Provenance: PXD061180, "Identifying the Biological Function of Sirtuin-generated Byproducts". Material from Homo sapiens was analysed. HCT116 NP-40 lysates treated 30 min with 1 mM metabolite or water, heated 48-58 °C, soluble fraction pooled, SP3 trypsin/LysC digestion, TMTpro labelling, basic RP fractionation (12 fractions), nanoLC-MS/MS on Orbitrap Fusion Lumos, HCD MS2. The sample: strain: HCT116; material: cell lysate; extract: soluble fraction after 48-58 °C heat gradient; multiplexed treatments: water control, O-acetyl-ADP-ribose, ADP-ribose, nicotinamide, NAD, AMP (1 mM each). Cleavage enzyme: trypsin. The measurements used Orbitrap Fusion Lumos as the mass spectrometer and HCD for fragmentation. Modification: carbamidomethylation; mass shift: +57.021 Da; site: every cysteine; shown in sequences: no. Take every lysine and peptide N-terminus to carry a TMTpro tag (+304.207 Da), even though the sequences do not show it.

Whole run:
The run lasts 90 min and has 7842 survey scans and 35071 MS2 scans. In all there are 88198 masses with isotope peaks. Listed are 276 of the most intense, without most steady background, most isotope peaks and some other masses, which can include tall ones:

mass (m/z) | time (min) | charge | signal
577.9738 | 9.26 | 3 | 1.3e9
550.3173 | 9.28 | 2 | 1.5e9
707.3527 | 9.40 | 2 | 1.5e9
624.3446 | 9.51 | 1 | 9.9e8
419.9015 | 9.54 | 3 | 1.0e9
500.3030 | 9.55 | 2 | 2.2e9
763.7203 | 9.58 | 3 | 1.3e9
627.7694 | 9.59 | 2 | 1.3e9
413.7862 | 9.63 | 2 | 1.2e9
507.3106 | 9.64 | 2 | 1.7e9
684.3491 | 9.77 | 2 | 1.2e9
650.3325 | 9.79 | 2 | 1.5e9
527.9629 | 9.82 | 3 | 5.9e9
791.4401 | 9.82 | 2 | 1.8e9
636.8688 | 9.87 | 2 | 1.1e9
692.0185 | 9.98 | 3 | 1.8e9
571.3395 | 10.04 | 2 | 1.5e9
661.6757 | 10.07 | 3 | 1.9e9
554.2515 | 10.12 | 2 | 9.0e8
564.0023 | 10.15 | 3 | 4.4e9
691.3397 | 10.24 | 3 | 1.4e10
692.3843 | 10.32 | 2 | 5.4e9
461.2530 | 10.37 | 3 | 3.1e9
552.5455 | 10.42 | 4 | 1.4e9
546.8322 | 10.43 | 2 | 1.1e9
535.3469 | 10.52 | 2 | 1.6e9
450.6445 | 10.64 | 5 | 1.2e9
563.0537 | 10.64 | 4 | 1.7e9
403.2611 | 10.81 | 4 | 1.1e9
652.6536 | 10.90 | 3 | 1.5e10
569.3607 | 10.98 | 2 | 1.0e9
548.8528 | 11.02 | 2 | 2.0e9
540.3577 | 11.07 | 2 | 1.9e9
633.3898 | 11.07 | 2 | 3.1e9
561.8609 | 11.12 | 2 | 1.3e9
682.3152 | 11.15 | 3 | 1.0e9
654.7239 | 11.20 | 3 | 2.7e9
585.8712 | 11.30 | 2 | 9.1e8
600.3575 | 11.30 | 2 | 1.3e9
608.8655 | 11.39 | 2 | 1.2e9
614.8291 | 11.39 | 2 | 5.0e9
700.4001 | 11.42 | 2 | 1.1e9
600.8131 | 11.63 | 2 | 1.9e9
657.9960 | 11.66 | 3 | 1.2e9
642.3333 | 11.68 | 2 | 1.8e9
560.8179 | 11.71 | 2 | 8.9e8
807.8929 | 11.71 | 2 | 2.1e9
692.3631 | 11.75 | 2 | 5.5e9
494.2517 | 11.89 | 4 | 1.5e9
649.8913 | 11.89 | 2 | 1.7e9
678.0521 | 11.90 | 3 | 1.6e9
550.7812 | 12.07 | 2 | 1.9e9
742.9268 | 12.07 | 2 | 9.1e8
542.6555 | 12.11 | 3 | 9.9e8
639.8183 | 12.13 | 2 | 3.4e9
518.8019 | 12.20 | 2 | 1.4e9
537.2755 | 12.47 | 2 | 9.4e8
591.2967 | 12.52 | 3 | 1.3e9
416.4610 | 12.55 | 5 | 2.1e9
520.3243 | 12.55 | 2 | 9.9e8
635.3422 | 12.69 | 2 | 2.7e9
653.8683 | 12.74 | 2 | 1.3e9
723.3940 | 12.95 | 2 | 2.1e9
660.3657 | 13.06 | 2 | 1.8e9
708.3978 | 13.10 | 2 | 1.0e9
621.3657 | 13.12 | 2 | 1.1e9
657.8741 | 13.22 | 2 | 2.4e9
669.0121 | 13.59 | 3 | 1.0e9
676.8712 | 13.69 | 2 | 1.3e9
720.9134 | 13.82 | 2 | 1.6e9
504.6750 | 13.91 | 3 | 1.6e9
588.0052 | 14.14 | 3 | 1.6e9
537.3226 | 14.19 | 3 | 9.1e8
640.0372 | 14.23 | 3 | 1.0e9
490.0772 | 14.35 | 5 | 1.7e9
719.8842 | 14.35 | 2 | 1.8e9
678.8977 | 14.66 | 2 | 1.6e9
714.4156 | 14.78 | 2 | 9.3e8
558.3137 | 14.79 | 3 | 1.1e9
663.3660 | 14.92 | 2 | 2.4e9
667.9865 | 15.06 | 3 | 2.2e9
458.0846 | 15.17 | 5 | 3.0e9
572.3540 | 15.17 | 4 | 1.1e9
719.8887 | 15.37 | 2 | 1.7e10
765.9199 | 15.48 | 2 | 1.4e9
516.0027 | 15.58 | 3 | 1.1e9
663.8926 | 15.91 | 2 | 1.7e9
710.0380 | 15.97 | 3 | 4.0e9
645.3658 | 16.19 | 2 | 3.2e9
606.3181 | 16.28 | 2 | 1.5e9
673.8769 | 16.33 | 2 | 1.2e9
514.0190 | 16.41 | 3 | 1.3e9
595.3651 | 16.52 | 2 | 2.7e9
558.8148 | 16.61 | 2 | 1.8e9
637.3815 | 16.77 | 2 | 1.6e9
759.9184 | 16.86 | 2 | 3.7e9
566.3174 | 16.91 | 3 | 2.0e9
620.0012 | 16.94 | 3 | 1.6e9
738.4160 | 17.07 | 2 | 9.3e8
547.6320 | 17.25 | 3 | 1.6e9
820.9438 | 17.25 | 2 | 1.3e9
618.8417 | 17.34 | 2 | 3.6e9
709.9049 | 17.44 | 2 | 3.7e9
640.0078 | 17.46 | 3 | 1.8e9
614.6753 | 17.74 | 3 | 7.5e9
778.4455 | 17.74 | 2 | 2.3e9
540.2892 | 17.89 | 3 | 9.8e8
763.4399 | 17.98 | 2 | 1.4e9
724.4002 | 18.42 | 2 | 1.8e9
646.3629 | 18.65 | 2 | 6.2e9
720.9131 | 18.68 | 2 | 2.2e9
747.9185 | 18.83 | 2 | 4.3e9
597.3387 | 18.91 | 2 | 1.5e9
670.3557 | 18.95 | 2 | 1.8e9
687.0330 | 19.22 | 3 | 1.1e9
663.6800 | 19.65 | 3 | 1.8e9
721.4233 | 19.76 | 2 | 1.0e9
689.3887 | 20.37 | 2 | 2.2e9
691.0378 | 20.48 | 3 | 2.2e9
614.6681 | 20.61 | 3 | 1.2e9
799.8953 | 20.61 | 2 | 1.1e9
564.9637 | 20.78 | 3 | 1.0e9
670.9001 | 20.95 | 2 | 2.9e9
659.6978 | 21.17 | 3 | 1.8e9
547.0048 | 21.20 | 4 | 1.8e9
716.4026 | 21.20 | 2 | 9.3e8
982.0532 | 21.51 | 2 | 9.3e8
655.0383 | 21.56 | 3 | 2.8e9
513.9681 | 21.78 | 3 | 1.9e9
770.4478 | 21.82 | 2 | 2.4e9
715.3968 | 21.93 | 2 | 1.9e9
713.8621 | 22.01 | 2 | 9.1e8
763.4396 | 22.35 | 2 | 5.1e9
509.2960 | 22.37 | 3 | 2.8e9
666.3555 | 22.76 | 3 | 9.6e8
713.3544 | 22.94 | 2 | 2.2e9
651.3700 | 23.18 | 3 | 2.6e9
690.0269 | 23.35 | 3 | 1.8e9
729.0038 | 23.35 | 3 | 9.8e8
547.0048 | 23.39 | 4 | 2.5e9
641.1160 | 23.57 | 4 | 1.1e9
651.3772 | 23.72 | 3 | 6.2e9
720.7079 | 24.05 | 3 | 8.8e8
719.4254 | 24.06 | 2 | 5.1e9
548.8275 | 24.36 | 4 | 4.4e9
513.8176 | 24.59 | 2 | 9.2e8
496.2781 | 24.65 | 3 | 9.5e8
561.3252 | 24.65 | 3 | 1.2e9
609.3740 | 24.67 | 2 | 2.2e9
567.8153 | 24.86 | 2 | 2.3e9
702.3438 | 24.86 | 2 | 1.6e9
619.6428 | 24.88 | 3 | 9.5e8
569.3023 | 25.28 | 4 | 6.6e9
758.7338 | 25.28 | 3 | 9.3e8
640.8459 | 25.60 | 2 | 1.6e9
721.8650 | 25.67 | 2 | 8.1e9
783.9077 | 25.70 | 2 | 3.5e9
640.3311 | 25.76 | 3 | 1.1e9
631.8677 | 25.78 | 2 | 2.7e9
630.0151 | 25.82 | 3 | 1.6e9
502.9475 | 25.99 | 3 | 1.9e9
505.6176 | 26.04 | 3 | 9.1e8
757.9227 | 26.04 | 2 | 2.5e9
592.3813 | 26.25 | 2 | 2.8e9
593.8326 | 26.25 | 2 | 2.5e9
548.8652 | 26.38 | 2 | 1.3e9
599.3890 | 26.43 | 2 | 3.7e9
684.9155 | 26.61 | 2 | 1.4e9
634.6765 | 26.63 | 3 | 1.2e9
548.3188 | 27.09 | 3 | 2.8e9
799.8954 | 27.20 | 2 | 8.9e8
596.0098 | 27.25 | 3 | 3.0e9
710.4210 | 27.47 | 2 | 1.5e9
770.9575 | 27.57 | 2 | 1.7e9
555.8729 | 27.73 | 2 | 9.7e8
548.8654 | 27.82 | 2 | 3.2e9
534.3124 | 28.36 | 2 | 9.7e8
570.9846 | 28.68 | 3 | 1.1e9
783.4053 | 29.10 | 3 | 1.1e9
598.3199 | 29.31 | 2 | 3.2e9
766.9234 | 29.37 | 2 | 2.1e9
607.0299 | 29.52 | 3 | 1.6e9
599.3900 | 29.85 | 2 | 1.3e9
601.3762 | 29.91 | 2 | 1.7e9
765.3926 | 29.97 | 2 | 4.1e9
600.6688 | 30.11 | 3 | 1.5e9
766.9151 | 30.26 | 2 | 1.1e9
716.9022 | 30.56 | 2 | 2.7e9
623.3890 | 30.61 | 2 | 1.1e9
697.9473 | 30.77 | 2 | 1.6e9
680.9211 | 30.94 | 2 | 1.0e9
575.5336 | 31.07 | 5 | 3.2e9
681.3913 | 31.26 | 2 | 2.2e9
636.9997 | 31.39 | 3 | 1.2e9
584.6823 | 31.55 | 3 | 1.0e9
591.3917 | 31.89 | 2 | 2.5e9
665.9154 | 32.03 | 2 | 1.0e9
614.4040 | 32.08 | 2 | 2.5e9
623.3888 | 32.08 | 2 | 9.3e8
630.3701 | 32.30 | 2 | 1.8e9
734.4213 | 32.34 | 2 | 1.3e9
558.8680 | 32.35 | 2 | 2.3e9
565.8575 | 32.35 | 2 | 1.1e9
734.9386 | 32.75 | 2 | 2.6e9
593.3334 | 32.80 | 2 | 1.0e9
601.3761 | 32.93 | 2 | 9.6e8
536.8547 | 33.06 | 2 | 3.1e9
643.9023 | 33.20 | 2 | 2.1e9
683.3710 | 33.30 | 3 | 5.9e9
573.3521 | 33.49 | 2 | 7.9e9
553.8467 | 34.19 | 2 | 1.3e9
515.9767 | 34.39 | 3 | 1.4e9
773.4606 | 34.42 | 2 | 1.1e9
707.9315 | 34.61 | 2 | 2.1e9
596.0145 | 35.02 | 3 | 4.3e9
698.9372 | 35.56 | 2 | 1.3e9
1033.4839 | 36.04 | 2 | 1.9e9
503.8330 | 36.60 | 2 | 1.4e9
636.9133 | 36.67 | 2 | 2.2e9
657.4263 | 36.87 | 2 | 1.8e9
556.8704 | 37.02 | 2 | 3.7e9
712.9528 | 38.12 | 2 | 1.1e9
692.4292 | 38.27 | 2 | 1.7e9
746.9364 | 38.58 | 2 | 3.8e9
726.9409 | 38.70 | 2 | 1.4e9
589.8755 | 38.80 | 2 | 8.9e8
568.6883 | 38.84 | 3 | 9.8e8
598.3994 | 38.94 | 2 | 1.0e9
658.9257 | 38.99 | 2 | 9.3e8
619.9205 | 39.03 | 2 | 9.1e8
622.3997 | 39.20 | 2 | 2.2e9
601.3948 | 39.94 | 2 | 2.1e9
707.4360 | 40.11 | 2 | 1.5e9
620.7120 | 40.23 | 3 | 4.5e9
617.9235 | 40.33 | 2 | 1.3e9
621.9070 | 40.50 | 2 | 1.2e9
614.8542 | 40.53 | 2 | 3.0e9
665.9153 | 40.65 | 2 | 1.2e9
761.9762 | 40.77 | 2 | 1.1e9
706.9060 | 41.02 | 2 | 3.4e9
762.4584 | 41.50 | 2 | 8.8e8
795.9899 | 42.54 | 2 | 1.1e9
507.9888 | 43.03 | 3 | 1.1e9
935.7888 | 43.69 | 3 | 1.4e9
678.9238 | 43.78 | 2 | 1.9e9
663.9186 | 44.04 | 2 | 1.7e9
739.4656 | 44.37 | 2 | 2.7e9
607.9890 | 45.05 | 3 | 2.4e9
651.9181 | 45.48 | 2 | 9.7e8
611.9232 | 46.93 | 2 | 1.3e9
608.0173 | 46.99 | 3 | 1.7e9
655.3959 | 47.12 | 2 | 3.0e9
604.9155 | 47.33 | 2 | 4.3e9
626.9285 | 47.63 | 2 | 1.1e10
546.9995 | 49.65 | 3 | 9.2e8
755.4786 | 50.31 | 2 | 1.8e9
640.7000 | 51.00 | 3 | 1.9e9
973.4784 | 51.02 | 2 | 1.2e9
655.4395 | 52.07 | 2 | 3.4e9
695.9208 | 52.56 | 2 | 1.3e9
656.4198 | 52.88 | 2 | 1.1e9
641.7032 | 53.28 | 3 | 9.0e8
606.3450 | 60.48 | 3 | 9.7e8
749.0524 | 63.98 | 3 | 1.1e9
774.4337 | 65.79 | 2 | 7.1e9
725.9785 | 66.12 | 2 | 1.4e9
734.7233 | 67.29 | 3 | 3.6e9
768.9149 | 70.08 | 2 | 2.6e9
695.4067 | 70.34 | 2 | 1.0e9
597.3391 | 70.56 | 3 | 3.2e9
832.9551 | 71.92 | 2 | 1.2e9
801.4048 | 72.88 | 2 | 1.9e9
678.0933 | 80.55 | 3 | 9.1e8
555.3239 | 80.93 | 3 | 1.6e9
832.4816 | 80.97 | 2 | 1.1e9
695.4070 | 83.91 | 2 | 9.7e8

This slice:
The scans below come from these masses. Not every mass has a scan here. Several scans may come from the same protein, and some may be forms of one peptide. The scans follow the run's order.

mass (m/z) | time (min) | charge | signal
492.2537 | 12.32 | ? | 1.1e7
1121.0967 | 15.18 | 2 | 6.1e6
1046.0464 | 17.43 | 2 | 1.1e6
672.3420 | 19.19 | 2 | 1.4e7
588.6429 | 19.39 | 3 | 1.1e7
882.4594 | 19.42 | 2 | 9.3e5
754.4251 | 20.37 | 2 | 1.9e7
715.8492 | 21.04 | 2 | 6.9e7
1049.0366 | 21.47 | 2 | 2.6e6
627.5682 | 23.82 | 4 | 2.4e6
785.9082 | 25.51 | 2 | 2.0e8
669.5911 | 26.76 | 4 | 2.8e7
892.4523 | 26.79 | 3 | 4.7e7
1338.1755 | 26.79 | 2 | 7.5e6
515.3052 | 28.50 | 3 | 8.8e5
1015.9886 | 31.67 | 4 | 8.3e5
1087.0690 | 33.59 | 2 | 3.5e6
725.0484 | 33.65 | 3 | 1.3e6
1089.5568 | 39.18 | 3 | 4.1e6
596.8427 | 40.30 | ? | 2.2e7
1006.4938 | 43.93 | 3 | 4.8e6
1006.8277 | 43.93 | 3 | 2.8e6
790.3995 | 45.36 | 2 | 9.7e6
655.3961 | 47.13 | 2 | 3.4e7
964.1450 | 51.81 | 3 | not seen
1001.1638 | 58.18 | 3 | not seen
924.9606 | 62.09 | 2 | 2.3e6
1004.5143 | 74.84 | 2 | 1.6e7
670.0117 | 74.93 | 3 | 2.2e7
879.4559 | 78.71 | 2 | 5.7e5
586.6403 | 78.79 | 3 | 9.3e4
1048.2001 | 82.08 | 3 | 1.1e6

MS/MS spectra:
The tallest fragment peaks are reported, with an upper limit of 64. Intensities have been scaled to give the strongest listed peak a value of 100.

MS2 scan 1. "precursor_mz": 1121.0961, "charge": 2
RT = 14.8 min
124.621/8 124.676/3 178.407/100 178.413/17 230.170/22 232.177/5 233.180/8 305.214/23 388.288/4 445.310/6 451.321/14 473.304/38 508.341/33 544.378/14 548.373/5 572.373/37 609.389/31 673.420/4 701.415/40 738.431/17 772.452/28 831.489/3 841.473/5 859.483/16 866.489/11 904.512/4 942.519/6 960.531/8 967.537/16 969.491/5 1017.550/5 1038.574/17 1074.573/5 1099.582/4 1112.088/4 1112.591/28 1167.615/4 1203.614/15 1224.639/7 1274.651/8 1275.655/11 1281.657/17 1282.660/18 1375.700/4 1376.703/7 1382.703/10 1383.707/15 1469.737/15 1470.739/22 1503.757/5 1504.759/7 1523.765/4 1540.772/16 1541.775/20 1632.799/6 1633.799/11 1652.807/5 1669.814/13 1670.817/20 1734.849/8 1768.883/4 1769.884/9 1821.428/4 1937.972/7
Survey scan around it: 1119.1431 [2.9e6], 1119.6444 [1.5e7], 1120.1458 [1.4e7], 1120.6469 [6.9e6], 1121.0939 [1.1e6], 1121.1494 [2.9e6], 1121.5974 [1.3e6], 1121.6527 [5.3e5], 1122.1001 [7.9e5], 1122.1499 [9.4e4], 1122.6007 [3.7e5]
Suggested sequence: PAVEASTGGEATQETGK - high
Source protein: 182 kDa tankyrase-1-binding protein (TNKS1BP1, Q9C0C2)
Ion assignments:
ion	m/z
whole tag	305.21
a2	445.31
y1	451.32
b2	473.30
y2	508.34
a3	544.38
b3	572.37
y3	609.39
a4	673.42
b4	701.42
y4	738.43
b5	772.45
a6	831.49
b6-H2O	841.47
b6	859.48
y5	866.49
b7-H2O	942.52
b7	960.53
y6	967.54
b8	1017.55
y7	1038.57
b9	1074.57
precursor-H2O(2+)	1112.09
precursor-NH3(2+)	1112.59
y8	1167.62
b10	1203.61
y9	1224.64
b11	1274.65
b11+i	1275.66
y10	1281.66
y10+i	1282.66
b12	1375.70
y11	1382.70
y11+i	1383.71
y12	1469.74
y12+i	1470.74
b13	1503.76
b13+i	1504.76
y13	1540.77
y13+i	1541.78
b14	1632.80
b14+i	1633.80
y14	1669.81
y14+i	1670.82
y15	1768.88

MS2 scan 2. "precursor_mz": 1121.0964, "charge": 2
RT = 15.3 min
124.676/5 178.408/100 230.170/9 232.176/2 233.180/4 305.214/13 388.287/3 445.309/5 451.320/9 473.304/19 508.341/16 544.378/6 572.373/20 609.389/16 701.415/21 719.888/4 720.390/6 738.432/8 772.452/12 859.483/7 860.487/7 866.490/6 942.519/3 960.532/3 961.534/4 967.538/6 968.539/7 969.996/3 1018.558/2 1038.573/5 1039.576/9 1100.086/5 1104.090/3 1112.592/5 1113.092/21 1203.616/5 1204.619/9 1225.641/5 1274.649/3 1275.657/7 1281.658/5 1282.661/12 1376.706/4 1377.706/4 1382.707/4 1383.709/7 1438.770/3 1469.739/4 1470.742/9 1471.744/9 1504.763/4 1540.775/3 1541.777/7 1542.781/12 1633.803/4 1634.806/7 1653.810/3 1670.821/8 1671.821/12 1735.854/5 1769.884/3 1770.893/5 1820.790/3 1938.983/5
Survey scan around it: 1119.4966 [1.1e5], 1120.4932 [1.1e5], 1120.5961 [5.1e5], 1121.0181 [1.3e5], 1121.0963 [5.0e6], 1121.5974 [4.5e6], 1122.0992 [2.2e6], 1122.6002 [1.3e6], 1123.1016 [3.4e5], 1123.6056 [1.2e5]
The same precursor as scan 1 and at about the same time. Recurring here: scan 1's y4, y5, y6, y7, y10, y11, y12 and y13.
Suggested sequence: PAVEASTGGEATQETGK - high
Source protein: 182 kDa tankyrase-1-binding protein (TNKS1BP1, Q9C0C2)
Ion assignments:
ion	m/z
whole tag	305.21
a2	445.31
y1	451.32
b2	473.30
y2	508.34
a3	544.38
b3	572.37
y3	609.39
b4	701.42
y4	738.43
b5	772.45
b6	859.48
b6+i	860.49
y5	866.49
b7-H2O	942.52
b7	960.53
b7+i	961.53
y6	967.54
y7	1038.57
precursor-NH3(2+)	1112.59
b10	1203.62
b11	1274.65
y10	1281.66
y11	1382.71
y12	1469.74
y13	1540.78

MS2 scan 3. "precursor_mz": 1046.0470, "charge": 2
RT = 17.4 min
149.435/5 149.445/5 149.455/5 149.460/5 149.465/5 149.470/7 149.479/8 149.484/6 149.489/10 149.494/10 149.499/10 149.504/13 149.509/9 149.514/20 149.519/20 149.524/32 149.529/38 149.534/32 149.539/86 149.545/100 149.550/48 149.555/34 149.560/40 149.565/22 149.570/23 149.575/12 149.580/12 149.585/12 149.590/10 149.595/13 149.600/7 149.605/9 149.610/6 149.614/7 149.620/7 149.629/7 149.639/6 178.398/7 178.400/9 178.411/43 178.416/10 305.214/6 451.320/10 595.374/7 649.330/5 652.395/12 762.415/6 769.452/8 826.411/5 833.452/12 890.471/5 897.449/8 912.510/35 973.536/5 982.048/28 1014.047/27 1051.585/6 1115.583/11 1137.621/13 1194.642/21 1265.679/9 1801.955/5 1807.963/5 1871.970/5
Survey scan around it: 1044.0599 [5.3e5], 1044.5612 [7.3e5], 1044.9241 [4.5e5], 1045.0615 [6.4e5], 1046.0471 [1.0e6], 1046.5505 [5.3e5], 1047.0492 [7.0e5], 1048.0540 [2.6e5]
Suggested sequence: M[+15.9949]NM[+15.9949]LAGPQPYGGSK - fairly high
Source protein: 182 kDa tankyrase-1-binding protein (TNKS1BP1, Q9C0C2)
Ion assignments:
ion	m/z
whole tag	305.21
y1	451.32
y3	595.37
b3-CH4SO	649.33
y4	652.40
b4-CH4SO	762.42
b4	826.41
b5-CH4SO	833.45
b6-CH4SO	890.47
b5	897.45
y6	912.51
precursor-CH4SO(2+)	1014.05
b8-CH4SO	1115.58
y8	1137.62
y9	1194.64
y10	1265.68

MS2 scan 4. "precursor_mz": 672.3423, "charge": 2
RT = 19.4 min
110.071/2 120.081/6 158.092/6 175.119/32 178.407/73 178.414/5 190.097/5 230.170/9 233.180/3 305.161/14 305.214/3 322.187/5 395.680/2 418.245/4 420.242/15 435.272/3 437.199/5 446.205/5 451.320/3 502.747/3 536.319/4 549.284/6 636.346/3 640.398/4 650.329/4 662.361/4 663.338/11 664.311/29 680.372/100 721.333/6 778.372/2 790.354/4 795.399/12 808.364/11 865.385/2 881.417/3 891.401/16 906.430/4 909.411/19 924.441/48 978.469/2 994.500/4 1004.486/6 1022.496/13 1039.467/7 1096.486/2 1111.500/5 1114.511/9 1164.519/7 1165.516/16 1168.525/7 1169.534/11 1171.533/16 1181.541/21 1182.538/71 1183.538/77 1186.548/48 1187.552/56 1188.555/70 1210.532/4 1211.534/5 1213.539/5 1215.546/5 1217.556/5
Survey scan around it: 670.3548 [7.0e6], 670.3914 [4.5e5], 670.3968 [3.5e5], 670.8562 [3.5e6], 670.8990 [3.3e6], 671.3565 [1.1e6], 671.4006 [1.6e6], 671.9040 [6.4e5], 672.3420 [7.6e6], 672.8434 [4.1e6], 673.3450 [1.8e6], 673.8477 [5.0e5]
Suggested sequence: DEDGSTLFR - high
Source protein: 182 kDa tankyrase-1-binding protein (TNKS1BP1, Q9C0C2)
Ion assignments:
ion	m/z
F immonium	120.08
y1-NH3	158.09
y1	175.12
y2-NH3	305.16
whole tag	305.21
y2	322.19
y3-NH3	418.25
b1	420.24
y3	435.27
y4	536.32
b2	549.28
y6-H2O	662.36
precursor-H2O(2+)	663.34
b3	664.31
y6	680.37
b4	721.33
y7-NH3	778.37
b5-H2O	790.35
y7	795.40
b5	808.36
a6	881.42
b6-H2O	891.40
y8-H2O	906.43
b6	909.41
y8	924.44
a7	994.50
b7-H2O	1004.49
b7	1022.50

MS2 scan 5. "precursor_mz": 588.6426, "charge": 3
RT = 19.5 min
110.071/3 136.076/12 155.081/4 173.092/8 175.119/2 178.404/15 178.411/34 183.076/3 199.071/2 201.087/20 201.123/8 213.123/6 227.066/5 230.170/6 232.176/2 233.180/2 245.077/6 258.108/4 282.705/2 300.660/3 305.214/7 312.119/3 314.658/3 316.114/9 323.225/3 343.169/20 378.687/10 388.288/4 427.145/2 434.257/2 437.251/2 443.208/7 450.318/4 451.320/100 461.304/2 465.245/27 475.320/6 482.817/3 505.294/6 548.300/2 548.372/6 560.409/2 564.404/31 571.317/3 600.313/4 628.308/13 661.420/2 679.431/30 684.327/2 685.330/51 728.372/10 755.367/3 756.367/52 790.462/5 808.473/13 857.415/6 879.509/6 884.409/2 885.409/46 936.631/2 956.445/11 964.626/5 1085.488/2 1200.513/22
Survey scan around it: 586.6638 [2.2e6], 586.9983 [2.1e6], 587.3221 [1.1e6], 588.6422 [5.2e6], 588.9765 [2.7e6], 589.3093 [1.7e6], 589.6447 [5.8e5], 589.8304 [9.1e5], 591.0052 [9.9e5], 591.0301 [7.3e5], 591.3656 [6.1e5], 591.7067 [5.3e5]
Suggested sequence: CYGAEAEDIK - high
Source protein: Endoplasmic reticulum-Golgi intermediate compartment protein 3 (ERGIC3, Q9Y282)
Ion assignments:
ion	m/z
Y immonium	136.08
internal-AE-CO	173.09
internal-AE-H2O	183.08
internal-AE	201.09
internal-ED-H2O	227.07
internal-ED	245.08
internal-GAE	258.11
y2(2+)	282.71
whole tag	305.21
internal-AED	316.11
a1	437.25
y1	451.32
b1	465.25
y2	564.40
a2	600.31
b2	628.31
y3-H2O	661.42
y3	679.43
b3	685.33
a4	728.37
b4	756.37
y4-H2O	790.46
y4	808.47
a5	857.42
y5	879.51
b5	885.41
b6	956.45
b7	1085.49
b8	1200.51

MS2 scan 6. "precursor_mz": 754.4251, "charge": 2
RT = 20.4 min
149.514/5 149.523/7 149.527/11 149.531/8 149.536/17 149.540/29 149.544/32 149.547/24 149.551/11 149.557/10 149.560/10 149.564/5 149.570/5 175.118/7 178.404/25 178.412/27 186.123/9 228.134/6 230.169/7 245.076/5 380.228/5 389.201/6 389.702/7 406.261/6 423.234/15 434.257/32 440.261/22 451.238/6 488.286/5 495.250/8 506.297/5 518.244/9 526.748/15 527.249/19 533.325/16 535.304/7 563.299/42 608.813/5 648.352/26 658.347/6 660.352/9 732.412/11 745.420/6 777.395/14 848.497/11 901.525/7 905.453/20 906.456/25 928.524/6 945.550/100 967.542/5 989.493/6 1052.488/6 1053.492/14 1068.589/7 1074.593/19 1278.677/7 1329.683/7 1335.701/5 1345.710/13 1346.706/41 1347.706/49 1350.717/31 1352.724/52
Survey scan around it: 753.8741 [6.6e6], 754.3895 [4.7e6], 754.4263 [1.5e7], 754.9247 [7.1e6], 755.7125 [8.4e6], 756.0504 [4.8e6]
Suggested sequence: EEPPPLTPPAR - high
Source protein: 182 kDa tankyrase-1-binding protein (TNKS1BP1, Q9C0C2)
Ion assignments:
ion	m/z
y1	175.12
a1	406.26
y4-NH3	423.23
b1	434.26
y4	440.26
internal-PPPLT	506.30
a2	535.30
b2	563.30
b3	660.35
precursor-H2O(2+)	745.42
y8	848.50
y9-NH3	928.52
y9	945.55
b6	967.54
b7	1068.59
y10	1074.59

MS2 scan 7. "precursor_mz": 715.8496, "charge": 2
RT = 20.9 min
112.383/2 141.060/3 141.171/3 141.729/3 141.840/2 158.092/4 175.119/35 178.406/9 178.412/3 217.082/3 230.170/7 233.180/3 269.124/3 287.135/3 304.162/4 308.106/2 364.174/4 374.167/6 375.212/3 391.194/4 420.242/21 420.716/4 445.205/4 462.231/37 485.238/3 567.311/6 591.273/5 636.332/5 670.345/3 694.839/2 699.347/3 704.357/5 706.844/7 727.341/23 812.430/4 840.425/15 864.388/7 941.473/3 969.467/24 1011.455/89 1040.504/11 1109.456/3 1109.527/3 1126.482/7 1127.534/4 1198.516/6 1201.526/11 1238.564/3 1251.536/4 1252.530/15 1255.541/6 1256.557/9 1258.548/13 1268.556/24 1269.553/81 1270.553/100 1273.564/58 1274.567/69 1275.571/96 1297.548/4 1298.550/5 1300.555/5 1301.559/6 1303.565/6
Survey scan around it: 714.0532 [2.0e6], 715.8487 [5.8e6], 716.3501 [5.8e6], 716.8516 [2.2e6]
Suggested sequence: DFCIEASER - high
Source protein: 182 kDa tankyrase-1-binding protein (TNKS1BP1, Q9C0C2)
Ion assignments:
ion	m/z
y1-NH3	158.09
y1	175.12
y2-NH3	287.14
y2	304.16
y3-NH3	374.17
y3	391.19
b1	420.24
y4-NH3	445.21
y4	462.23
b2	567.31
y5	591.27
a3	699.35
y6	704.36
precursor-H2O(2+)	706.84
b3	727.34
a4	812.43
b4	840.43
y7	864.39
a5	941.47
b5	969.47
y8	1011.46
b6	1040.50
b7-H2O	1109.53
b7	1127.53
b8-H2O	1238.56

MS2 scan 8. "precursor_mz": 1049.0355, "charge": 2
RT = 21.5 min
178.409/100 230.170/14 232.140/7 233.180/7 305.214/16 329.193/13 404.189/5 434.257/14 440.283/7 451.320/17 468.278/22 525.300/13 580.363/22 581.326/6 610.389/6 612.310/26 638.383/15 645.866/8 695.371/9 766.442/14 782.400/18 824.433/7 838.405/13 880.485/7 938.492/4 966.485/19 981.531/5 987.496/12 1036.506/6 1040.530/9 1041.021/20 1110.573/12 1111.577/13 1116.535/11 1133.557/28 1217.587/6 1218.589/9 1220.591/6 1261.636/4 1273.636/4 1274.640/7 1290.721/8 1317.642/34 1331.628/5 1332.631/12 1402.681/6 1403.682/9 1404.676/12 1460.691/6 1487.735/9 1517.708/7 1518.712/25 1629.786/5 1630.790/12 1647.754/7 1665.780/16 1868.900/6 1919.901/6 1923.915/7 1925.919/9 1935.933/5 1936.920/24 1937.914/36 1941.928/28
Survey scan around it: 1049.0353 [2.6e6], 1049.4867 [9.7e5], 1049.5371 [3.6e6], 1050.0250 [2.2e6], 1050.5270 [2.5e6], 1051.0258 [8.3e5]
Suggested sequence: YGLQNTEYEDEK - high
Source protein: Angiogenic factor with G patch and FHA domains 1 (AGGF1, Q8N302)
Ion assignments:
ion	m/z
whole tag	305.21
a1	440.28
y1	451.32
b1	468.28
b2	525.30
y2	580.36
a3	610.39
b3	638.38
b4	766.44
y4	824.43
b5	880.49
b6	981.53
y5	987.50
precursor-NH3(2+)	1040.53
b7	1110.57
b7+i	1111.58
y6	1116.54
y7	1217.59
b8	1273.64
y8	1331.63
b9	1402.68
b9+i	1403.68
b9+2i	1404.68
b10	1517.71
y11	1629.79

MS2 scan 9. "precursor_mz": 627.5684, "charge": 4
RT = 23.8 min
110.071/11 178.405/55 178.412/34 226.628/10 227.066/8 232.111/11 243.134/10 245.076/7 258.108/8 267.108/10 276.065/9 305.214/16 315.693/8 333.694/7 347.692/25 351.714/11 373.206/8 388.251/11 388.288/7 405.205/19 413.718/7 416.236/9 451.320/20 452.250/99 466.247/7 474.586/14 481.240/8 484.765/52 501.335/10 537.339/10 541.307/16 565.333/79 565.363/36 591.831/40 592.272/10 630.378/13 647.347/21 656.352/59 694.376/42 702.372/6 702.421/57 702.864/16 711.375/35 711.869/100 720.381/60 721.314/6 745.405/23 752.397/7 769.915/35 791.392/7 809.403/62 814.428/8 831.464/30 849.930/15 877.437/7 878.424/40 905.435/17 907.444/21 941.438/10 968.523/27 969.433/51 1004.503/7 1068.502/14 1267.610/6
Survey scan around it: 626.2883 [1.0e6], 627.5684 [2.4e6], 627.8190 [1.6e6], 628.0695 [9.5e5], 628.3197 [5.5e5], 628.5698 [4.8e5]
Suggested sequence: M[+15.9949]LEDCVQETIHEHNK - high
Source protein: Integrator complex subunit 13 (INTS13, Q9NVM9)
Ion assignments:
ion	m/z
H immonium	110.07
internal-ED-H2O	227.07
internal-LE	243.13
internal-ED	245.08
internal-QE	258.11
internal-HE	267.11
internal-DC	276.07
whole tag	305.21
y3(2+)	351.71
y4(2+)	416.24
y1	451.32
b1	452.25
internal-ETIH	481.24
y5(2+)	484.77
b2-CH4SO	501.34
a2	537.34
y6(2+)	541.31
b2	565.33
y2	565.36
y7(2+)	591.83
b3-CH4SO	630.38
y8-H2O(2+)	647.35
y8(2+)	656.35
b3	694.38
y3	702.42
y9-H2O(2+)	711.38
y9-NH3(2+)	711.87
y9(2+)	720.38
b4-CH4SO	745.41
y10(2+)	769.92
b4-H2O	791.39
b4	809.40
y4	831.46
y11(2+)	849.93
b5-CH4SO	905.44
y12(2+)	907.44
a5	941.44
y5	968.52
b5	969.43
b6-CH4SO	1004.50
b6	1068.50

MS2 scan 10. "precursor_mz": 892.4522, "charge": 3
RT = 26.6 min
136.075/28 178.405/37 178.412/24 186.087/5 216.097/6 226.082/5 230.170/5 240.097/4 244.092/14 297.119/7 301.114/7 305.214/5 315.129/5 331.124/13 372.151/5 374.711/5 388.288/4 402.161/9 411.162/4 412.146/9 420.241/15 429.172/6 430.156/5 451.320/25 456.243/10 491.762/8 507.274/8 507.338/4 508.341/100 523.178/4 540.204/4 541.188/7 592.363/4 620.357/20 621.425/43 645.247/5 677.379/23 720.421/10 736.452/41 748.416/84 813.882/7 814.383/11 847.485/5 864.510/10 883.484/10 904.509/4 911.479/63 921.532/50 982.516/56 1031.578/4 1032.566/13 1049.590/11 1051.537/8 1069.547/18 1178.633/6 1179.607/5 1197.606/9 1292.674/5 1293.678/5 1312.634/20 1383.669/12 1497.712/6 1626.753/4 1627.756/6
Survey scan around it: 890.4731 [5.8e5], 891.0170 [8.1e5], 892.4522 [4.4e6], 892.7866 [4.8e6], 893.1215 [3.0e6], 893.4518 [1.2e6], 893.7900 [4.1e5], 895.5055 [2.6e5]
Suggested sequence: DSLGAYASQDANEQGQDLGK - high
Source protein: 182 kDa tankyrase-1-binding protein (TNKS1BP1, Q9C0C2)
Ion assignments:
ion	m/z
Y immonium	136.08
internal-AN	186.09
internal-SQ	216.10
internal-QD	244.09
internal-DAN	301.11
whole tag	305.21
internal-QDA	315.13
internal-SQD	331.12
internal-NEQ	372.15
internal-ASQD	402.16
b1	420.24
internal-QDAN	429.17
internal-DANE	430.16
y1	451.32
b2	507.27
y2	508.34
a3	592.36
b3	620.36
y3	621.43
b4	677.38
a5	720.42
y4	736.45
b5	748.42
y5-NH3	847.49
y5	864.51
a6	883.48
y6-NH3	904.51
b6	911.48
y6	921.53
b7	982.52
y7-H2O	1031.58
y7-NH3	1032.57
y7	1049.59
b8-H2O	1051.54
b8	1069.55
y8	1178.63
b9	1197.61
y9	1292.67
y9+i	1293.68
b10	1312.63
b11	1383.67
b12	1497.71
b13	1626.75
b13+i	1627.76

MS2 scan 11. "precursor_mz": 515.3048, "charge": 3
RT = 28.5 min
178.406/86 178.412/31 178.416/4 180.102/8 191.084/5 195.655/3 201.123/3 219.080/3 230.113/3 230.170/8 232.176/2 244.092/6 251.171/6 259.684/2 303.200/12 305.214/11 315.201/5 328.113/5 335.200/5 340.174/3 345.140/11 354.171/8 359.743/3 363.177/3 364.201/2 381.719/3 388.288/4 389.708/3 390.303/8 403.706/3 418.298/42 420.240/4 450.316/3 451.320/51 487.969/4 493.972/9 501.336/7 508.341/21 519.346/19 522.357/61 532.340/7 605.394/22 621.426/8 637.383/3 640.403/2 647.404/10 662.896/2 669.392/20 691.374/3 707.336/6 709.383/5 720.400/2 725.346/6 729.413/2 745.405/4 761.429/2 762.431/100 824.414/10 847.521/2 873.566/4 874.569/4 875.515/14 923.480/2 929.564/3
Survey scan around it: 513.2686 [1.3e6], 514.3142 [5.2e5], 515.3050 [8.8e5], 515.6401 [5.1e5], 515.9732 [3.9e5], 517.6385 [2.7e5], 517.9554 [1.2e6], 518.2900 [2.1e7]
Suggested sequence: ITQDLM[+15.9949]AK - high
Source protein: Splicing factor, suppressor of white-apricot homolog (SFSWAP, Q12872)
Ion assignments:
ion	m/z
internal-M[+15.9949]A-CO	191.08
internal-M[+15.9949]A	219.08
internal-TQ	230.11
internal-QD	244.09
y3-CH4SO(2+)	303.20
whole tag	305.21
y3(2+)	335.20
internal-TQD	345.14
a1	390.30
b1	418.30
y1	451.32
precursor-CH4SO(3+)	493.97
b2-H2O	501.34
b2	519.35
y2	522.36
y3-CH4SO	605.39
b3	647.40
y3	669.39
b4-NH3	745.41
b4	762.43
a5	847.52
b5	875.52

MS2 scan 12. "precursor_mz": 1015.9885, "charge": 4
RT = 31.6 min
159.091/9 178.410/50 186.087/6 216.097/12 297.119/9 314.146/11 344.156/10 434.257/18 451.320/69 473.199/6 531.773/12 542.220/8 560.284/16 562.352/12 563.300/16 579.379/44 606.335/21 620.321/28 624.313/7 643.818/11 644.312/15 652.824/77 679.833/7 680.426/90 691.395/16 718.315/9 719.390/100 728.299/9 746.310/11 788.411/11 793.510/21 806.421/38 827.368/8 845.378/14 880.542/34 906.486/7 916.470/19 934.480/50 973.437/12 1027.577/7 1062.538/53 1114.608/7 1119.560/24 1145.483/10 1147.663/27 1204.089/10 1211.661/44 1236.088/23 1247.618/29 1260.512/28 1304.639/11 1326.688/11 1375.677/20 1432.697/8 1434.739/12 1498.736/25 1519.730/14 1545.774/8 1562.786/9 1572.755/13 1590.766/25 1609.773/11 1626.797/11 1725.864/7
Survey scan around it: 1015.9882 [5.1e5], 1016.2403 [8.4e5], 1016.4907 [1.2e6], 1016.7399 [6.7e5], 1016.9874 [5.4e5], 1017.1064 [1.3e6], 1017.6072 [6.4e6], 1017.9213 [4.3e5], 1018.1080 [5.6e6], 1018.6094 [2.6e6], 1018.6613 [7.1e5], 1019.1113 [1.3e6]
Suggested sequence: EEGVSQQGQGAGSAPSGSGSSWVQGDDPSM[+15.9949]SLTQK - high
Source protein: 182 kDa tankyrase-1-binding protein (TNKS1BP1, Q9C0C2)
Ion assignments:
ion	m/z
W immonium	159.09
internal-QG	186.09
internal-SQ	216.10
internal-QQG	314.15
internal-SQQ	344.16
b1	434.26
y1	451.32
internal-PSGSGS	473.20
y2-NH3	562.35
b2	563.30
y2	579.38
y8(2+)	606.34
b3	620.32
y3	680.43
a4	691.40
b4	719.39
b5-H2O	788.41
y4	793.51
b5	806.42
y5	880.54
a6	906.49
b6-H2O	916.47
b6	934.48
y6	1027.58
b7	1062.54
y7	1114.61
b8	1119.56
y8-CH4SO	1147.66
y21-CH4SO(2+)	1204.09
y8	1211.66
y21(2+)	1236.09
b9	1247.62
b10	1304.64
y9	1326.69
b11	1375.68
b12	1432.70
y11-CH4SO	1434.74
y11	1498.74
b13	1519.73
b14-H2O	1572.76
b14	1590.77
y12-NH3	1609.77
y12	1626.80
y13	1725.86

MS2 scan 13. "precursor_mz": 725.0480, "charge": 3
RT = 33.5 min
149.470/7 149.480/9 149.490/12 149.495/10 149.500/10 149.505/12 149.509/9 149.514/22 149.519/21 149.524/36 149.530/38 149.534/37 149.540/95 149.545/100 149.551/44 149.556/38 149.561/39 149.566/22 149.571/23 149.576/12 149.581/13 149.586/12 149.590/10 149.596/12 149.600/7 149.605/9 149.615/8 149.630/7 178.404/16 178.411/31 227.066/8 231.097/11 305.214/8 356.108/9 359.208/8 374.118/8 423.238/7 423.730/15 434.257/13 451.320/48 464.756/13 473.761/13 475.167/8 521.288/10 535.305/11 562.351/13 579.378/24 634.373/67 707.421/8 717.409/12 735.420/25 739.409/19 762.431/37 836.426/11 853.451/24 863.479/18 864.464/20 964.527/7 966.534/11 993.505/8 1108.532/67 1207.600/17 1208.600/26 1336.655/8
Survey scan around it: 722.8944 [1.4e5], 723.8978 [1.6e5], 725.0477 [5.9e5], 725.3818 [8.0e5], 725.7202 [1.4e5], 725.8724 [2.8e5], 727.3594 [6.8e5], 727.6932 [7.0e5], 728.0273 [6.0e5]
Suggested sequence: ESLTEEDVLNCQK - high
Source protein: Integrator complex subunit 13 (INTS13, Q9NVM9)
Ion assignments:
ion	m/z
whole tag	305.21
internal-EED-H2O	356.11
internal-EED	374.12
b1	434.26
y1	451.32
internal-TEED	475.17
b2	521.29
y2-NH3	562.35
y2	579.38
b3	634.37
a4	707.42
b4-H2O	717.41
b4	735.42
y3	739.41
y4-NH3	836.43
y4	853.45
b5	864.46
y5	966.53
b6	993.51
b7	1108.53
b8	1207.60

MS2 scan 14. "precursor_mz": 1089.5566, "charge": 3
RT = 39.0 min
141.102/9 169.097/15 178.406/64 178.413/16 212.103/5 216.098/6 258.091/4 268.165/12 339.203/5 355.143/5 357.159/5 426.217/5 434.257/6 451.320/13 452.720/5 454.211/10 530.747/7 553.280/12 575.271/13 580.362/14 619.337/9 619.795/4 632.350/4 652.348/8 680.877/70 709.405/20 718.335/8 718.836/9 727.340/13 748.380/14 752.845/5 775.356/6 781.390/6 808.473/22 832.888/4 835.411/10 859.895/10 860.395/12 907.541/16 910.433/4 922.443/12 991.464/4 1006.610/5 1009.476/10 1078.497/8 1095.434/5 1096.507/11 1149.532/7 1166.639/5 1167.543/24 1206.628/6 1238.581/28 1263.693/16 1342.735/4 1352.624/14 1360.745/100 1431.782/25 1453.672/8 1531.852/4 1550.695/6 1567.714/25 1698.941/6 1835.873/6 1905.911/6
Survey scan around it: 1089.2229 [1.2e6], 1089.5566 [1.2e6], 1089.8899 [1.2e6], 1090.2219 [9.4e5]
Suggested sequence: EGQESSSSAANTNPAVAPPCVVVEEK picked at isotope +1 - high
Source protein: Splicing factor, suppressor of white-apricot homolog (SFSWAP, Q12872)
Ion assignments:
ion	m/z
internal-PA-CO	141.10
internal-PA	169.10
internal-NP	212.10
internal-NT	216.10
internal-PC	258.09
internal-PAV	268.17
internal-PAVA	339.20
internal-PPC	355.14
internal-PCV	357.16
b1	434.26
y1	451.32
internal-PPCV	454.21
internal-PPCVV	553.28
y2	580.36
b3	619.34
y8(2+)	632.35
internal-PPCVVV	652.35
y9(2+)	680.88
y3	709.41
b4	748.38
y4	808.47
b5	835.41
y5	907.54
b6	922.44
b7-H2O	991.46
y6	1006.61
b7	1009.48
b8-H2O	1078.50
b8	1096.51
b9-H2O	1149.53
y7	1166.64
b9	1167.54
b10	1238.58
y8	1263.69
y9-H2O	1342.74
b11	1352.62
y9	1360.75
y10	1431.78
b12	1453.67
b13-NH3	1550.70
b13	1567.71
y13	1698.94
b17	1905.91

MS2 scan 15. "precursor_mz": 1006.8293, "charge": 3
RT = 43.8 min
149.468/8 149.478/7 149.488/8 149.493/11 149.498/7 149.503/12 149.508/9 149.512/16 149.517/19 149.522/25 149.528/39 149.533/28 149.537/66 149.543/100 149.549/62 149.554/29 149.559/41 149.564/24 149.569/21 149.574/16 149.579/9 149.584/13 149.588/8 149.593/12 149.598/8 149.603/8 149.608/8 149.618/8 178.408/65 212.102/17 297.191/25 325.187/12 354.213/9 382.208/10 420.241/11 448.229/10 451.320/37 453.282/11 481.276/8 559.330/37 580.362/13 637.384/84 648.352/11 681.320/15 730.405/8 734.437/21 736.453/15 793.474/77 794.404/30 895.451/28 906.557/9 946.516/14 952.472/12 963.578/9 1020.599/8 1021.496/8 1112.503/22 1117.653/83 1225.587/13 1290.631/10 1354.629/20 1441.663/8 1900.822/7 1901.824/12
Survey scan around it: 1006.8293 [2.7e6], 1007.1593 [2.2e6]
Suggested sequence: DM[+15.9949]NLTGCLESGGSEEPGGIGVGEK picked at isotope +1 - high
Source protein: 182 kDa tankyrase-1-binding protein (TNKS1BP1, Q9C0C2)
Ion assignments:
ion	m/z
internal-PGG	212.10
internal-PGGI	325.19
internal-PGGIG	382.21
b1	420.24
y1	451.32
internal-PGGIGV	481.28
y9(2+)	559.33
y2	580.36
y3	637.38
b3	681.32
b4-CH4SO	730.41
y4	736.45
y5	793.47
b4	794.40
b5	895.45
y6	906.56
b6	952.47
y7	963.58
y8	1020.60
b7	1112.50
y9	1117.65
b8	1225.59
b9-CH4SO	1290.63
b9	1354.63
b10	1441.66
b15	1900.82
b15+i	1901.82

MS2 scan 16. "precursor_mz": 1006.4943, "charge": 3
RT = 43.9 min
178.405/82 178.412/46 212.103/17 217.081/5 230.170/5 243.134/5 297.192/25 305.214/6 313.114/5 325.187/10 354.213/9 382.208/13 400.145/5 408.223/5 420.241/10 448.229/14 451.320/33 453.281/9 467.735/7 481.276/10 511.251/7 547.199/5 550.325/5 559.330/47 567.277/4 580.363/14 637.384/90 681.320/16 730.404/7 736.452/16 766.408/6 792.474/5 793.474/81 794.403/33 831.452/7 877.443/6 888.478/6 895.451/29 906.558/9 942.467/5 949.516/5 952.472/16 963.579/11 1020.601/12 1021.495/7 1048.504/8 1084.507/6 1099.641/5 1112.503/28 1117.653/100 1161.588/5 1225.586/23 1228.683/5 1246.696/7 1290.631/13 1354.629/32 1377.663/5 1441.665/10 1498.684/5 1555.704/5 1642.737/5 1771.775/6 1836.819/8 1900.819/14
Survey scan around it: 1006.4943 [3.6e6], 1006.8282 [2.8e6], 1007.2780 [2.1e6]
Suggested sequence: DM[+15.9949]NLTGCLESGGSEEPGGIGVGEK - high
Source protein: 182 kDa tankyrase-1-binding protein (TNKS1BP1, Q9C0C2)
Ion assignments:
ion	m/z
internal-PGG	212.10
internal-ES	217.08
internal-LE	243.13
whole tag	305.21
internal-PGGI	325.19
internal-PGGIG	382.21
b1	420.24
y1	451.32
internal-PGGIGV	481.28
y9-H2O(2+)	550.33
y9(2+)	559.33
b2	567.28
y2	580.36
y3	637.38
b3	681.32
b4-CH4SO	730.40
y4	736.45
a4	766.41
y5	793.47
b4	794.40
b5-CH4SO	831.45
b5-H2O	877.44
b6-CH4SO	888.48
b5	895.45
y6	906.56
b6	952.47
y7	963.58
y8	1020.60
b7-CH4SO	1048.50
a7	1084.51
y9-H2O	1099.64
b7	1112.50
y9	1117.65
b8-CH4SO	1161.59
b8	1225.59
y10-H2O	1228.68
y10	1246.70
b9-CH4SO	1290.63
b9	1354.63
b10-CH4SO	1377.66
b10	1441.67
b11	1498.68
b12	1555.70
b13	1642.74
b14	1771.78
b15-CH4SO	1836.82
b15	1900.82

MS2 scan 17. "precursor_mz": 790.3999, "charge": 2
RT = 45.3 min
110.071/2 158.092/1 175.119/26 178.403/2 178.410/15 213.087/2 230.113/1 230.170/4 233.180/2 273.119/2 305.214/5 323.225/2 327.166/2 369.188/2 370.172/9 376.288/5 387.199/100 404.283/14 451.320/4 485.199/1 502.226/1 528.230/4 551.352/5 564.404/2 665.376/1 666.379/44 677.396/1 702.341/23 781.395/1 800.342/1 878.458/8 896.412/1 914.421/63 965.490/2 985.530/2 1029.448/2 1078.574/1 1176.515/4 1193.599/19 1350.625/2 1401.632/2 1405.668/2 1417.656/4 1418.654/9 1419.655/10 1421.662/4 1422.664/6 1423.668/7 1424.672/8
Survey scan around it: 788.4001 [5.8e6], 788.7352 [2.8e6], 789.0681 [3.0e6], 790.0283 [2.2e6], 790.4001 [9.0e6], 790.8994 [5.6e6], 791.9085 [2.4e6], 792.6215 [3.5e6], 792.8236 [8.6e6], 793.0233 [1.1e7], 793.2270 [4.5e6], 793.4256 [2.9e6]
Suggested sequence: VFDPDSLDPDR - high
Source protein: Endoplasmic reticulum-Golgi intermediate compartment protein 3 (ERGIC3, Q9Y282)
Ion assignments:
ion	m/z
y1-NH3	158.09
y1	175.12
internal-DP	213.09
y2-NH3	273.12
whole tag	305.21
y3-H2O	369.19
y3-NH3	370.17
a1	376.29
y3	387.20
b1	404.28
y4-NH3	485.20
y4	502.23
internal-PDSLD	528.23
b2	551.35
b3	666.38
y6	702.34
precursor-H2O(2+)	781.40
y7-NH3	800.34
b5	878.46
y8-H2O	896.41
y8	914.42
b6	965.49
y9	1029.45
b7	1078.57
y10	1176.52
b8	1193.60
b10	1405.67

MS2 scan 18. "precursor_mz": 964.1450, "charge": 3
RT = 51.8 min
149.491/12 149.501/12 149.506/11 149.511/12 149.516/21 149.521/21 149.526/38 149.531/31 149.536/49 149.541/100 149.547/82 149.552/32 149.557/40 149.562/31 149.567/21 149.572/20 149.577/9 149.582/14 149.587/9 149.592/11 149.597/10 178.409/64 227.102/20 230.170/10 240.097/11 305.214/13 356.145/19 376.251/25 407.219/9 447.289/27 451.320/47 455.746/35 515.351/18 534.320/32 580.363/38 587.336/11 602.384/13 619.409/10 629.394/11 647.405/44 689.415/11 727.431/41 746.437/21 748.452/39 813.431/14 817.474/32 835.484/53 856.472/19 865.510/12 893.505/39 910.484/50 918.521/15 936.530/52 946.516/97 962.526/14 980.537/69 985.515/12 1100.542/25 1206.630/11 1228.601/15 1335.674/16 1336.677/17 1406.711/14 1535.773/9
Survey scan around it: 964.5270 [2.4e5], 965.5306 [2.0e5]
Suggested sequence: PLSSGFSPEEAQQQDEEFEK - high
Source protein: 182 kDa tankyrase-1-binding protein (TNKS1BP1, Q9C0C2)
Ion assignments:
ion	m/z
whole tag	305.21
internal-PEE	356.15
y1	451.32
b2	515.35
y2	580.36
b3	602.38
b4	689.42
y3	727.43
b5	746.44
y4	856.47
a6	865.51
b6	893.51
b7-H2O	962.53
b7	980.54
y5	985.52
y6	1100.54
b9	1206.63
y7	1228.60
b10	1335.67
b10+i	1336.68
b11	1406.71

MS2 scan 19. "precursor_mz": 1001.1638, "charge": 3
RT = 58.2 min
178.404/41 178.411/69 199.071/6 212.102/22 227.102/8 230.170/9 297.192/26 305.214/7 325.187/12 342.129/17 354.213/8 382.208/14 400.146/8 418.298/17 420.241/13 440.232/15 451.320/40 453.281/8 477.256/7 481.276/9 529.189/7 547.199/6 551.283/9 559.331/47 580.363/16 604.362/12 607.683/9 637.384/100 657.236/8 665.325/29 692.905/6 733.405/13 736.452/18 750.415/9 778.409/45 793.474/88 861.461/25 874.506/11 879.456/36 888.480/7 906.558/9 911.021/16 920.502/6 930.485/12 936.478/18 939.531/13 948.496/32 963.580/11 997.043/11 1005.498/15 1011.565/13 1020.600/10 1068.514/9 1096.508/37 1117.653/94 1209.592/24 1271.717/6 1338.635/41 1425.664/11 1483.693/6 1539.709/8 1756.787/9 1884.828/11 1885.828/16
Compared with scan 16, this peptide measures about 15.99 Da lighter. The peaks in common include that scan's y3, y4, y5, y6, y7, y8, y9 and y9(2+). Shifted by that mass: that scan's b2 to 551.28, b3 to 665.33, b4 to 778.41, b5 to 879.46, b6 to 936.48.
Suggested sequence: DMNLTGCLESGGSEEPGGIGVGEK - high
Source protein: 182 kDa tankyrase-1-binding protein (TNKS1BP1, Q9C0C2)
Ion assignments:
ion	m/z
internal-PGG	212.10
internal-EP	227.10
whole tag	305.21
internal-PGGI	325.19
internal-PGGIG	382.21
b1	420.24
y1	451.32
internal-PGGIGV	481.28
b2	551.28
y9(2+)	559.33
y2	580.36
y3	637.38
b3	665.33
y4	736.45
a4	750.42
b4	778.41
y5	793.47
b5	879.46
y6	906.56
b6	936.48
y7	963.58
y8	1020.60
a7	1068.51
b7	1096.51
y9	1117.65
b8	1209.59
b9	1338.64
b10	1425.66
b12	1539.71
b15	1884.83
b15+i	1885.83

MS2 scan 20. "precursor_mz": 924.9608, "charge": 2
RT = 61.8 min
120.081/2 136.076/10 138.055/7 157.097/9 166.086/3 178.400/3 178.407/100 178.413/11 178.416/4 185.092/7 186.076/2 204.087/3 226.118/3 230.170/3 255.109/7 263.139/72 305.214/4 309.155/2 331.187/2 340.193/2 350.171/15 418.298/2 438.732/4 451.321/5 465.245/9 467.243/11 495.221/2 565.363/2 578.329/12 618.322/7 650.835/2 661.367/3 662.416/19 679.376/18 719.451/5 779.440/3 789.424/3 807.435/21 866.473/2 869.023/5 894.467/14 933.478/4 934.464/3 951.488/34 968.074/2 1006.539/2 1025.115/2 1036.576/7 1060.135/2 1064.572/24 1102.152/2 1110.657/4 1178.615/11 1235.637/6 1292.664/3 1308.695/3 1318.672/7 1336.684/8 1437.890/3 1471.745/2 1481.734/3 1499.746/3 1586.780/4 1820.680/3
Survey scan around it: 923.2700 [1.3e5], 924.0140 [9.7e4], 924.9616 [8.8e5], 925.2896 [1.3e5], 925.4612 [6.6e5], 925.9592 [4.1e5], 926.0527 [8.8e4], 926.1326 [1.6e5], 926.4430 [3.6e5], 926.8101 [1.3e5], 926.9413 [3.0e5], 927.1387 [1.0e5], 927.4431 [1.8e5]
Suggested sequence: CLTQSGINGTYSPF - high
Source protein: Grancalcin (GCA, P28676)
Ion assignments:
ion	m/z
F immonium	120.08
Y immonium	136.08
internal-SP-CO	157.10
y1	166.09
internal-SP	185.09
y2	263.14
whole tag	305.21
y3	350.17
b1	465.25
y4-H2O	495.22
b2	578.33
b3-H2O	661.37
b3	679.38
a4	779.44
b4-H2O	789.42
b4	807.44
a5	866.47
b5	894.47
b6-H2O	933.48
b6-NH3	934.46
b6	951.49
a7	1036.58
b7	1064.57
b8	1178.62
b9	1235.64
a10	1308.70
b10-H2O	1318.67
b10	1336.68
a11	1471.75
b11-H2O	1481.73
b11	1499.75
b12	1586.78

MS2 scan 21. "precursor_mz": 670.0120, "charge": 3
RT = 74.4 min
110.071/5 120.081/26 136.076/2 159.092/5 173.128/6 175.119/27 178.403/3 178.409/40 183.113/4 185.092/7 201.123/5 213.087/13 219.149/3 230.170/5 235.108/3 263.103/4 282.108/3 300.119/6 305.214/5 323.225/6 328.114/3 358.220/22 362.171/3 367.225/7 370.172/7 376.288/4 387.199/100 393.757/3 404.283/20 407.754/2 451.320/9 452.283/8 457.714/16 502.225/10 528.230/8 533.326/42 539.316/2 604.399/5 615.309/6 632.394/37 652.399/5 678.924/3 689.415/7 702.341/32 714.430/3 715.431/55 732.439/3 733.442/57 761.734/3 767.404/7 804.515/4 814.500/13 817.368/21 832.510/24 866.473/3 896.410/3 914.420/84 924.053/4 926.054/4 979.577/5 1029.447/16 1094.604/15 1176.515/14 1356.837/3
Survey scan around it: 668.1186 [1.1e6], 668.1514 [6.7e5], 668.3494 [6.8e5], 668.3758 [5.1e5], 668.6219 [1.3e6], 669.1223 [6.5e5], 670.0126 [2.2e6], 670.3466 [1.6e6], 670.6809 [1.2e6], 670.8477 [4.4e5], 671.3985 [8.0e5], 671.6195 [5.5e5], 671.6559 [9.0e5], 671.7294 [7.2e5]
Compared with scan 17, the neutral mass is about 428.23 Da heavier. The peaks in common include scan 17's b1, y1, y3, y4, y6, y8, y9 and y10. Shifted by that mass: scan 17's b2 to 979.58 (b6 here), b3 to 1094.60 (b7 here).
Suggested sequence: VEVTVFDPDSLDPDR - high
Source protein: Endoplasmic reticulum-Golgi intermediate compartment protein 3 (ERGIC3, Q9Y282)
Ion assignments:
ion	m/z
F immonium	120.08
internal-VT-CO	173.13
y1	175.12
internal-VT-H2O	183.11
internal-DP-CO	185.09
internal-VT	201.12
internal-DP	213.09
internal-FD-CO	235.11
internal-FD	263.10
internal-PDS-H2O	282.11
internal-PDS	300.12
whole tag	305.21
internal-DPD	328.11
internal-VFD	362.17
y3-NH3	370.17
a1	376.29
y3	387.20
b1	404.28
y8(2+)	457.71
y4	502.23
internal-PDSLD	528.23
b2	533.33
a3	604.40
y5	615.31
b3	632.39
y6	702.34
b4-H2O	715.43
b4	733.44
a5	804.52
b5-H2O	814.50
y7	817.37
b5	832.51
y8-H2O	896.41
y8	914.42
b6	979.58
y9	1029.45
b7	1094.60
y10	1176.52

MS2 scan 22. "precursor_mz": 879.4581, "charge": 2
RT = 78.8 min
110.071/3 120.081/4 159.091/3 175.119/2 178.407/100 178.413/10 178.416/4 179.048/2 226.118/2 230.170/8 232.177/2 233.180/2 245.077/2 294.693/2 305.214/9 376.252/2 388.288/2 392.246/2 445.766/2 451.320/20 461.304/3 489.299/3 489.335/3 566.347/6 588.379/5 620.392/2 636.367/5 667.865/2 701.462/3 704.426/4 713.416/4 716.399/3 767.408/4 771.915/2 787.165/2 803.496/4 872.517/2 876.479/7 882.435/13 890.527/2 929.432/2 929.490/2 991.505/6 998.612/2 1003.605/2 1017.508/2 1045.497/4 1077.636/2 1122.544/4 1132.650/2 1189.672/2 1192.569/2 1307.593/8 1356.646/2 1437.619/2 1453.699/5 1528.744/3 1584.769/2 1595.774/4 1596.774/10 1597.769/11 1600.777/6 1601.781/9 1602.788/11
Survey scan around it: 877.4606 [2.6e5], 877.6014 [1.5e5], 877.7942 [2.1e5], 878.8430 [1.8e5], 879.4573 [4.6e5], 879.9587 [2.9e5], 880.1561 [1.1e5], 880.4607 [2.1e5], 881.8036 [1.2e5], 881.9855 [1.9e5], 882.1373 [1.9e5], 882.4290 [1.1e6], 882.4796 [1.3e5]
Suggested sequence: PSFMDYFDK - high
Source protein: Serine/threonine-protein kinase 3 (STK3, Q13188)
Ion assignments:
ion	m/z
F immonium	120.08
whole tag	305.21
y1	451.32
a2	461.30
b2	489.30
y2	566.35
b3	636.37
y3	713.42
b4	767.41
y4	876.48
b5	882.44
y5	991.51
a6	1017.51
b6	1045.50
y6	1122.54
b7	1192.57
b8	1307.59
y8	1356.65

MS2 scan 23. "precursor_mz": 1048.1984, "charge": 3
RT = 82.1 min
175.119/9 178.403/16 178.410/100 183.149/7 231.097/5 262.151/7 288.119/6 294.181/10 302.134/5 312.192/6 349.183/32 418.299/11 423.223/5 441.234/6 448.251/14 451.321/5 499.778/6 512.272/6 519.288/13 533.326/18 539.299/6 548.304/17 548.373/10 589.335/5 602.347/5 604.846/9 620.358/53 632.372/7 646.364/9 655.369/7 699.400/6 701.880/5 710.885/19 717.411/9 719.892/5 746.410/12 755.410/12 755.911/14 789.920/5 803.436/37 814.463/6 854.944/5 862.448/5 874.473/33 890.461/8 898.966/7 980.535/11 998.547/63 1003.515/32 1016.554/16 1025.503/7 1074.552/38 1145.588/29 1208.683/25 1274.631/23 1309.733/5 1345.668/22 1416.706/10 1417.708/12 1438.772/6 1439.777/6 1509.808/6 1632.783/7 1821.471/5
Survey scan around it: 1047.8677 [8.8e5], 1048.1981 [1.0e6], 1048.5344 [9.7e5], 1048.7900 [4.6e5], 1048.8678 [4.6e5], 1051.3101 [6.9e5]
Suggested sequence: LDSPPPSPITEASEAAEAAEAGNLAVSSR picked at isotope +1 - high
Source protein: 182 kDa tankyrase-1-binding protein (TNKS1BP1, Q9C0C2)
Ion assignments:
ion	m/z
y1	175.12
internal-TE	231.10
y2	262.15
internal-EAS	288.12
internal-PIT-H2O	294.18
internal-TEA	302.13
internal-PIT	312.19
y3	349.18
b1	418.30
internal-PITE	441.23
y4	448.25
internal-PITEA	512.27
y5	519.29
b2	533.33
internal-PPPSPI	589.34
b3-H2O	602.35
b3	620.36
y6	632.37
b4-H2O	699.40
b4	717.41
y7	746.41
y8	803.44
b5	814.46
y9	874.47
b7-H2O	980.54
b7	998.55
y10	1003.52
y11	1074.55
y12	1145.59
b9	1208.68
y13	1274.63
b10	1309.73
y14	1345.67
y15	1416.71
y15+i	1417.71
b11	1438.77
b11+i	1439.78
b12	1509.81
y17	1632.78

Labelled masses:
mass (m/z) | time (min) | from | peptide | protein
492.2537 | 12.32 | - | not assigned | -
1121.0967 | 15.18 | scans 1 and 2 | PAVEASTGGEATQETGK | TNKS1BP1
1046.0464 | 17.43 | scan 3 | M[+15.9949]NM[+15.9949]LAGPQPYGGSK | TNKS1BP1
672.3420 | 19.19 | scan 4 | DEDGSTLFR | TNKS1BP1
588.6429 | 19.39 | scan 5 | CYGAEAEDIK | ERGIC3
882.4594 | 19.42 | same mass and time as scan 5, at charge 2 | CYGAEAEDIK | ERGIC3
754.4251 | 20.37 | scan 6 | EEPPPLTPPAR | TNKS1BP1
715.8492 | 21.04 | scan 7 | DFCIEASER | TNKS1BP1
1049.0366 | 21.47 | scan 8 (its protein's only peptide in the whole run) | YGLQNTEYEDEK | AGGF1 (rests on one peptide)
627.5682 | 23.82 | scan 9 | M[+15.9949]LEDCVQETIHEHNK | INTS13
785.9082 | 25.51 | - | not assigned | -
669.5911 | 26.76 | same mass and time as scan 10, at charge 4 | DSLGAYASQDANEQGQDLGK | TNKS1BP1
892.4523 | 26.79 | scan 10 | DSLGAYASQDANEQGQDLGK | TNKS1BP1
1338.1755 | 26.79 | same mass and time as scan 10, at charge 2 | DSLGAYASQDANEQGQDLGK | TNKS1BP1
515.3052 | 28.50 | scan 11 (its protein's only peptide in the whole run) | ITQDLM[+15.9949]AK | SFSWAP (rests on one peptide)
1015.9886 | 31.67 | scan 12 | EEGVSQQGQGAGSAPSGSGSSWVQGDDPSM[+15.9949]SLTQK | TNKS1BP1
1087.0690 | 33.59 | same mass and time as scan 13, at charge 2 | ESLTEEDVLNCQK | INTS13
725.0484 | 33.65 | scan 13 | ESLTEEDVLNCQK | INTS13
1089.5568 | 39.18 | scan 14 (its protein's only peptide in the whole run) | EGQESSSSAANTNPAVAPPCVVVEEK picked at isotope +1 | SFSWAP (rests on one peptide)
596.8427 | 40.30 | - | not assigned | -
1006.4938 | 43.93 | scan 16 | DM[+15.9949]NLTGCLESGGSEEPGGIGVGEK | TNKS1BP1
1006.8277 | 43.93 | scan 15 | DM[+15.9949]NLTGCLESGGSEEPGGIGVGEK picked at isotope +1 | TNKS1BP1
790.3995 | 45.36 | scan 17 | VFDPDSLDPDR | ERGIC3
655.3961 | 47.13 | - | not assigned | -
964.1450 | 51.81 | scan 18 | PLSSGFSPEEAQQQDEEFEK | TNKS1BP1
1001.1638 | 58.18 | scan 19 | DMNLTGCLESGGSEEPGGIGVGEK | TNKS1BP1
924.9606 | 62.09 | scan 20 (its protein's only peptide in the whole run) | CLTQSGINGTYSPF | GCA (rests on one peptide)
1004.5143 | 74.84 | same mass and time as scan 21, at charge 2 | VEVTVFDPDSLDPDR | ERGIC3
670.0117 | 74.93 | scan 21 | VEVTVFDPDSLDPDR | ERGIC3
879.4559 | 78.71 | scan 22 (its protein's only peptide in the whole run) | PSFMDYFDK | STK3 (rests on one peptide)
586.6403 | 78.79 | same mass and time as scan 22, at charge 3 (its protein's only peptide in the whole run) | PSFMDYFDK | STK3 (rests on one peptide)
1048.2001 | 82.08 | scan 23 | LDSPPPSPITEASEAAEAAEAGNLAVSSR picked at isotope +1 | TNKS1BP1

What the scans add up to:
- Scans 1, 2, 3, 4, 6, 7, 10, 12, 15, 16, 18, 19 and 23: 10 peptides of 182 kDa tankyrase-1-binding protein (TNKS1BP1, Q9C0C2). These scans cover residues 81-94, 103-119, 125-135, 210-218, 492-555, 892-911, 981-1000, 1112-1120 and 1202-1225 of its 1729 residues.
- Scans 5, 17 and 21: 3 peptides of Endoplasmic reticulum-Golgi intermediate compartment protein 3 (ERGIC3, Q9Y282). These scans cover residues 127-141 and 145-154 of its 383 residues.
- Scans 9 and 13: 2 peptides of Integrator complex subunit 13 (INTS13, Q9NVM9). These scans cover residues 174-188 and 484-496 of its 706 residues.
- Scans 11 and 14: 2 peptides of Splicing factor, suppressor of white-apricot homolog (SFSWAP, Q12872). These scans cover residues 612-637 and 928-935 of its 951 residues.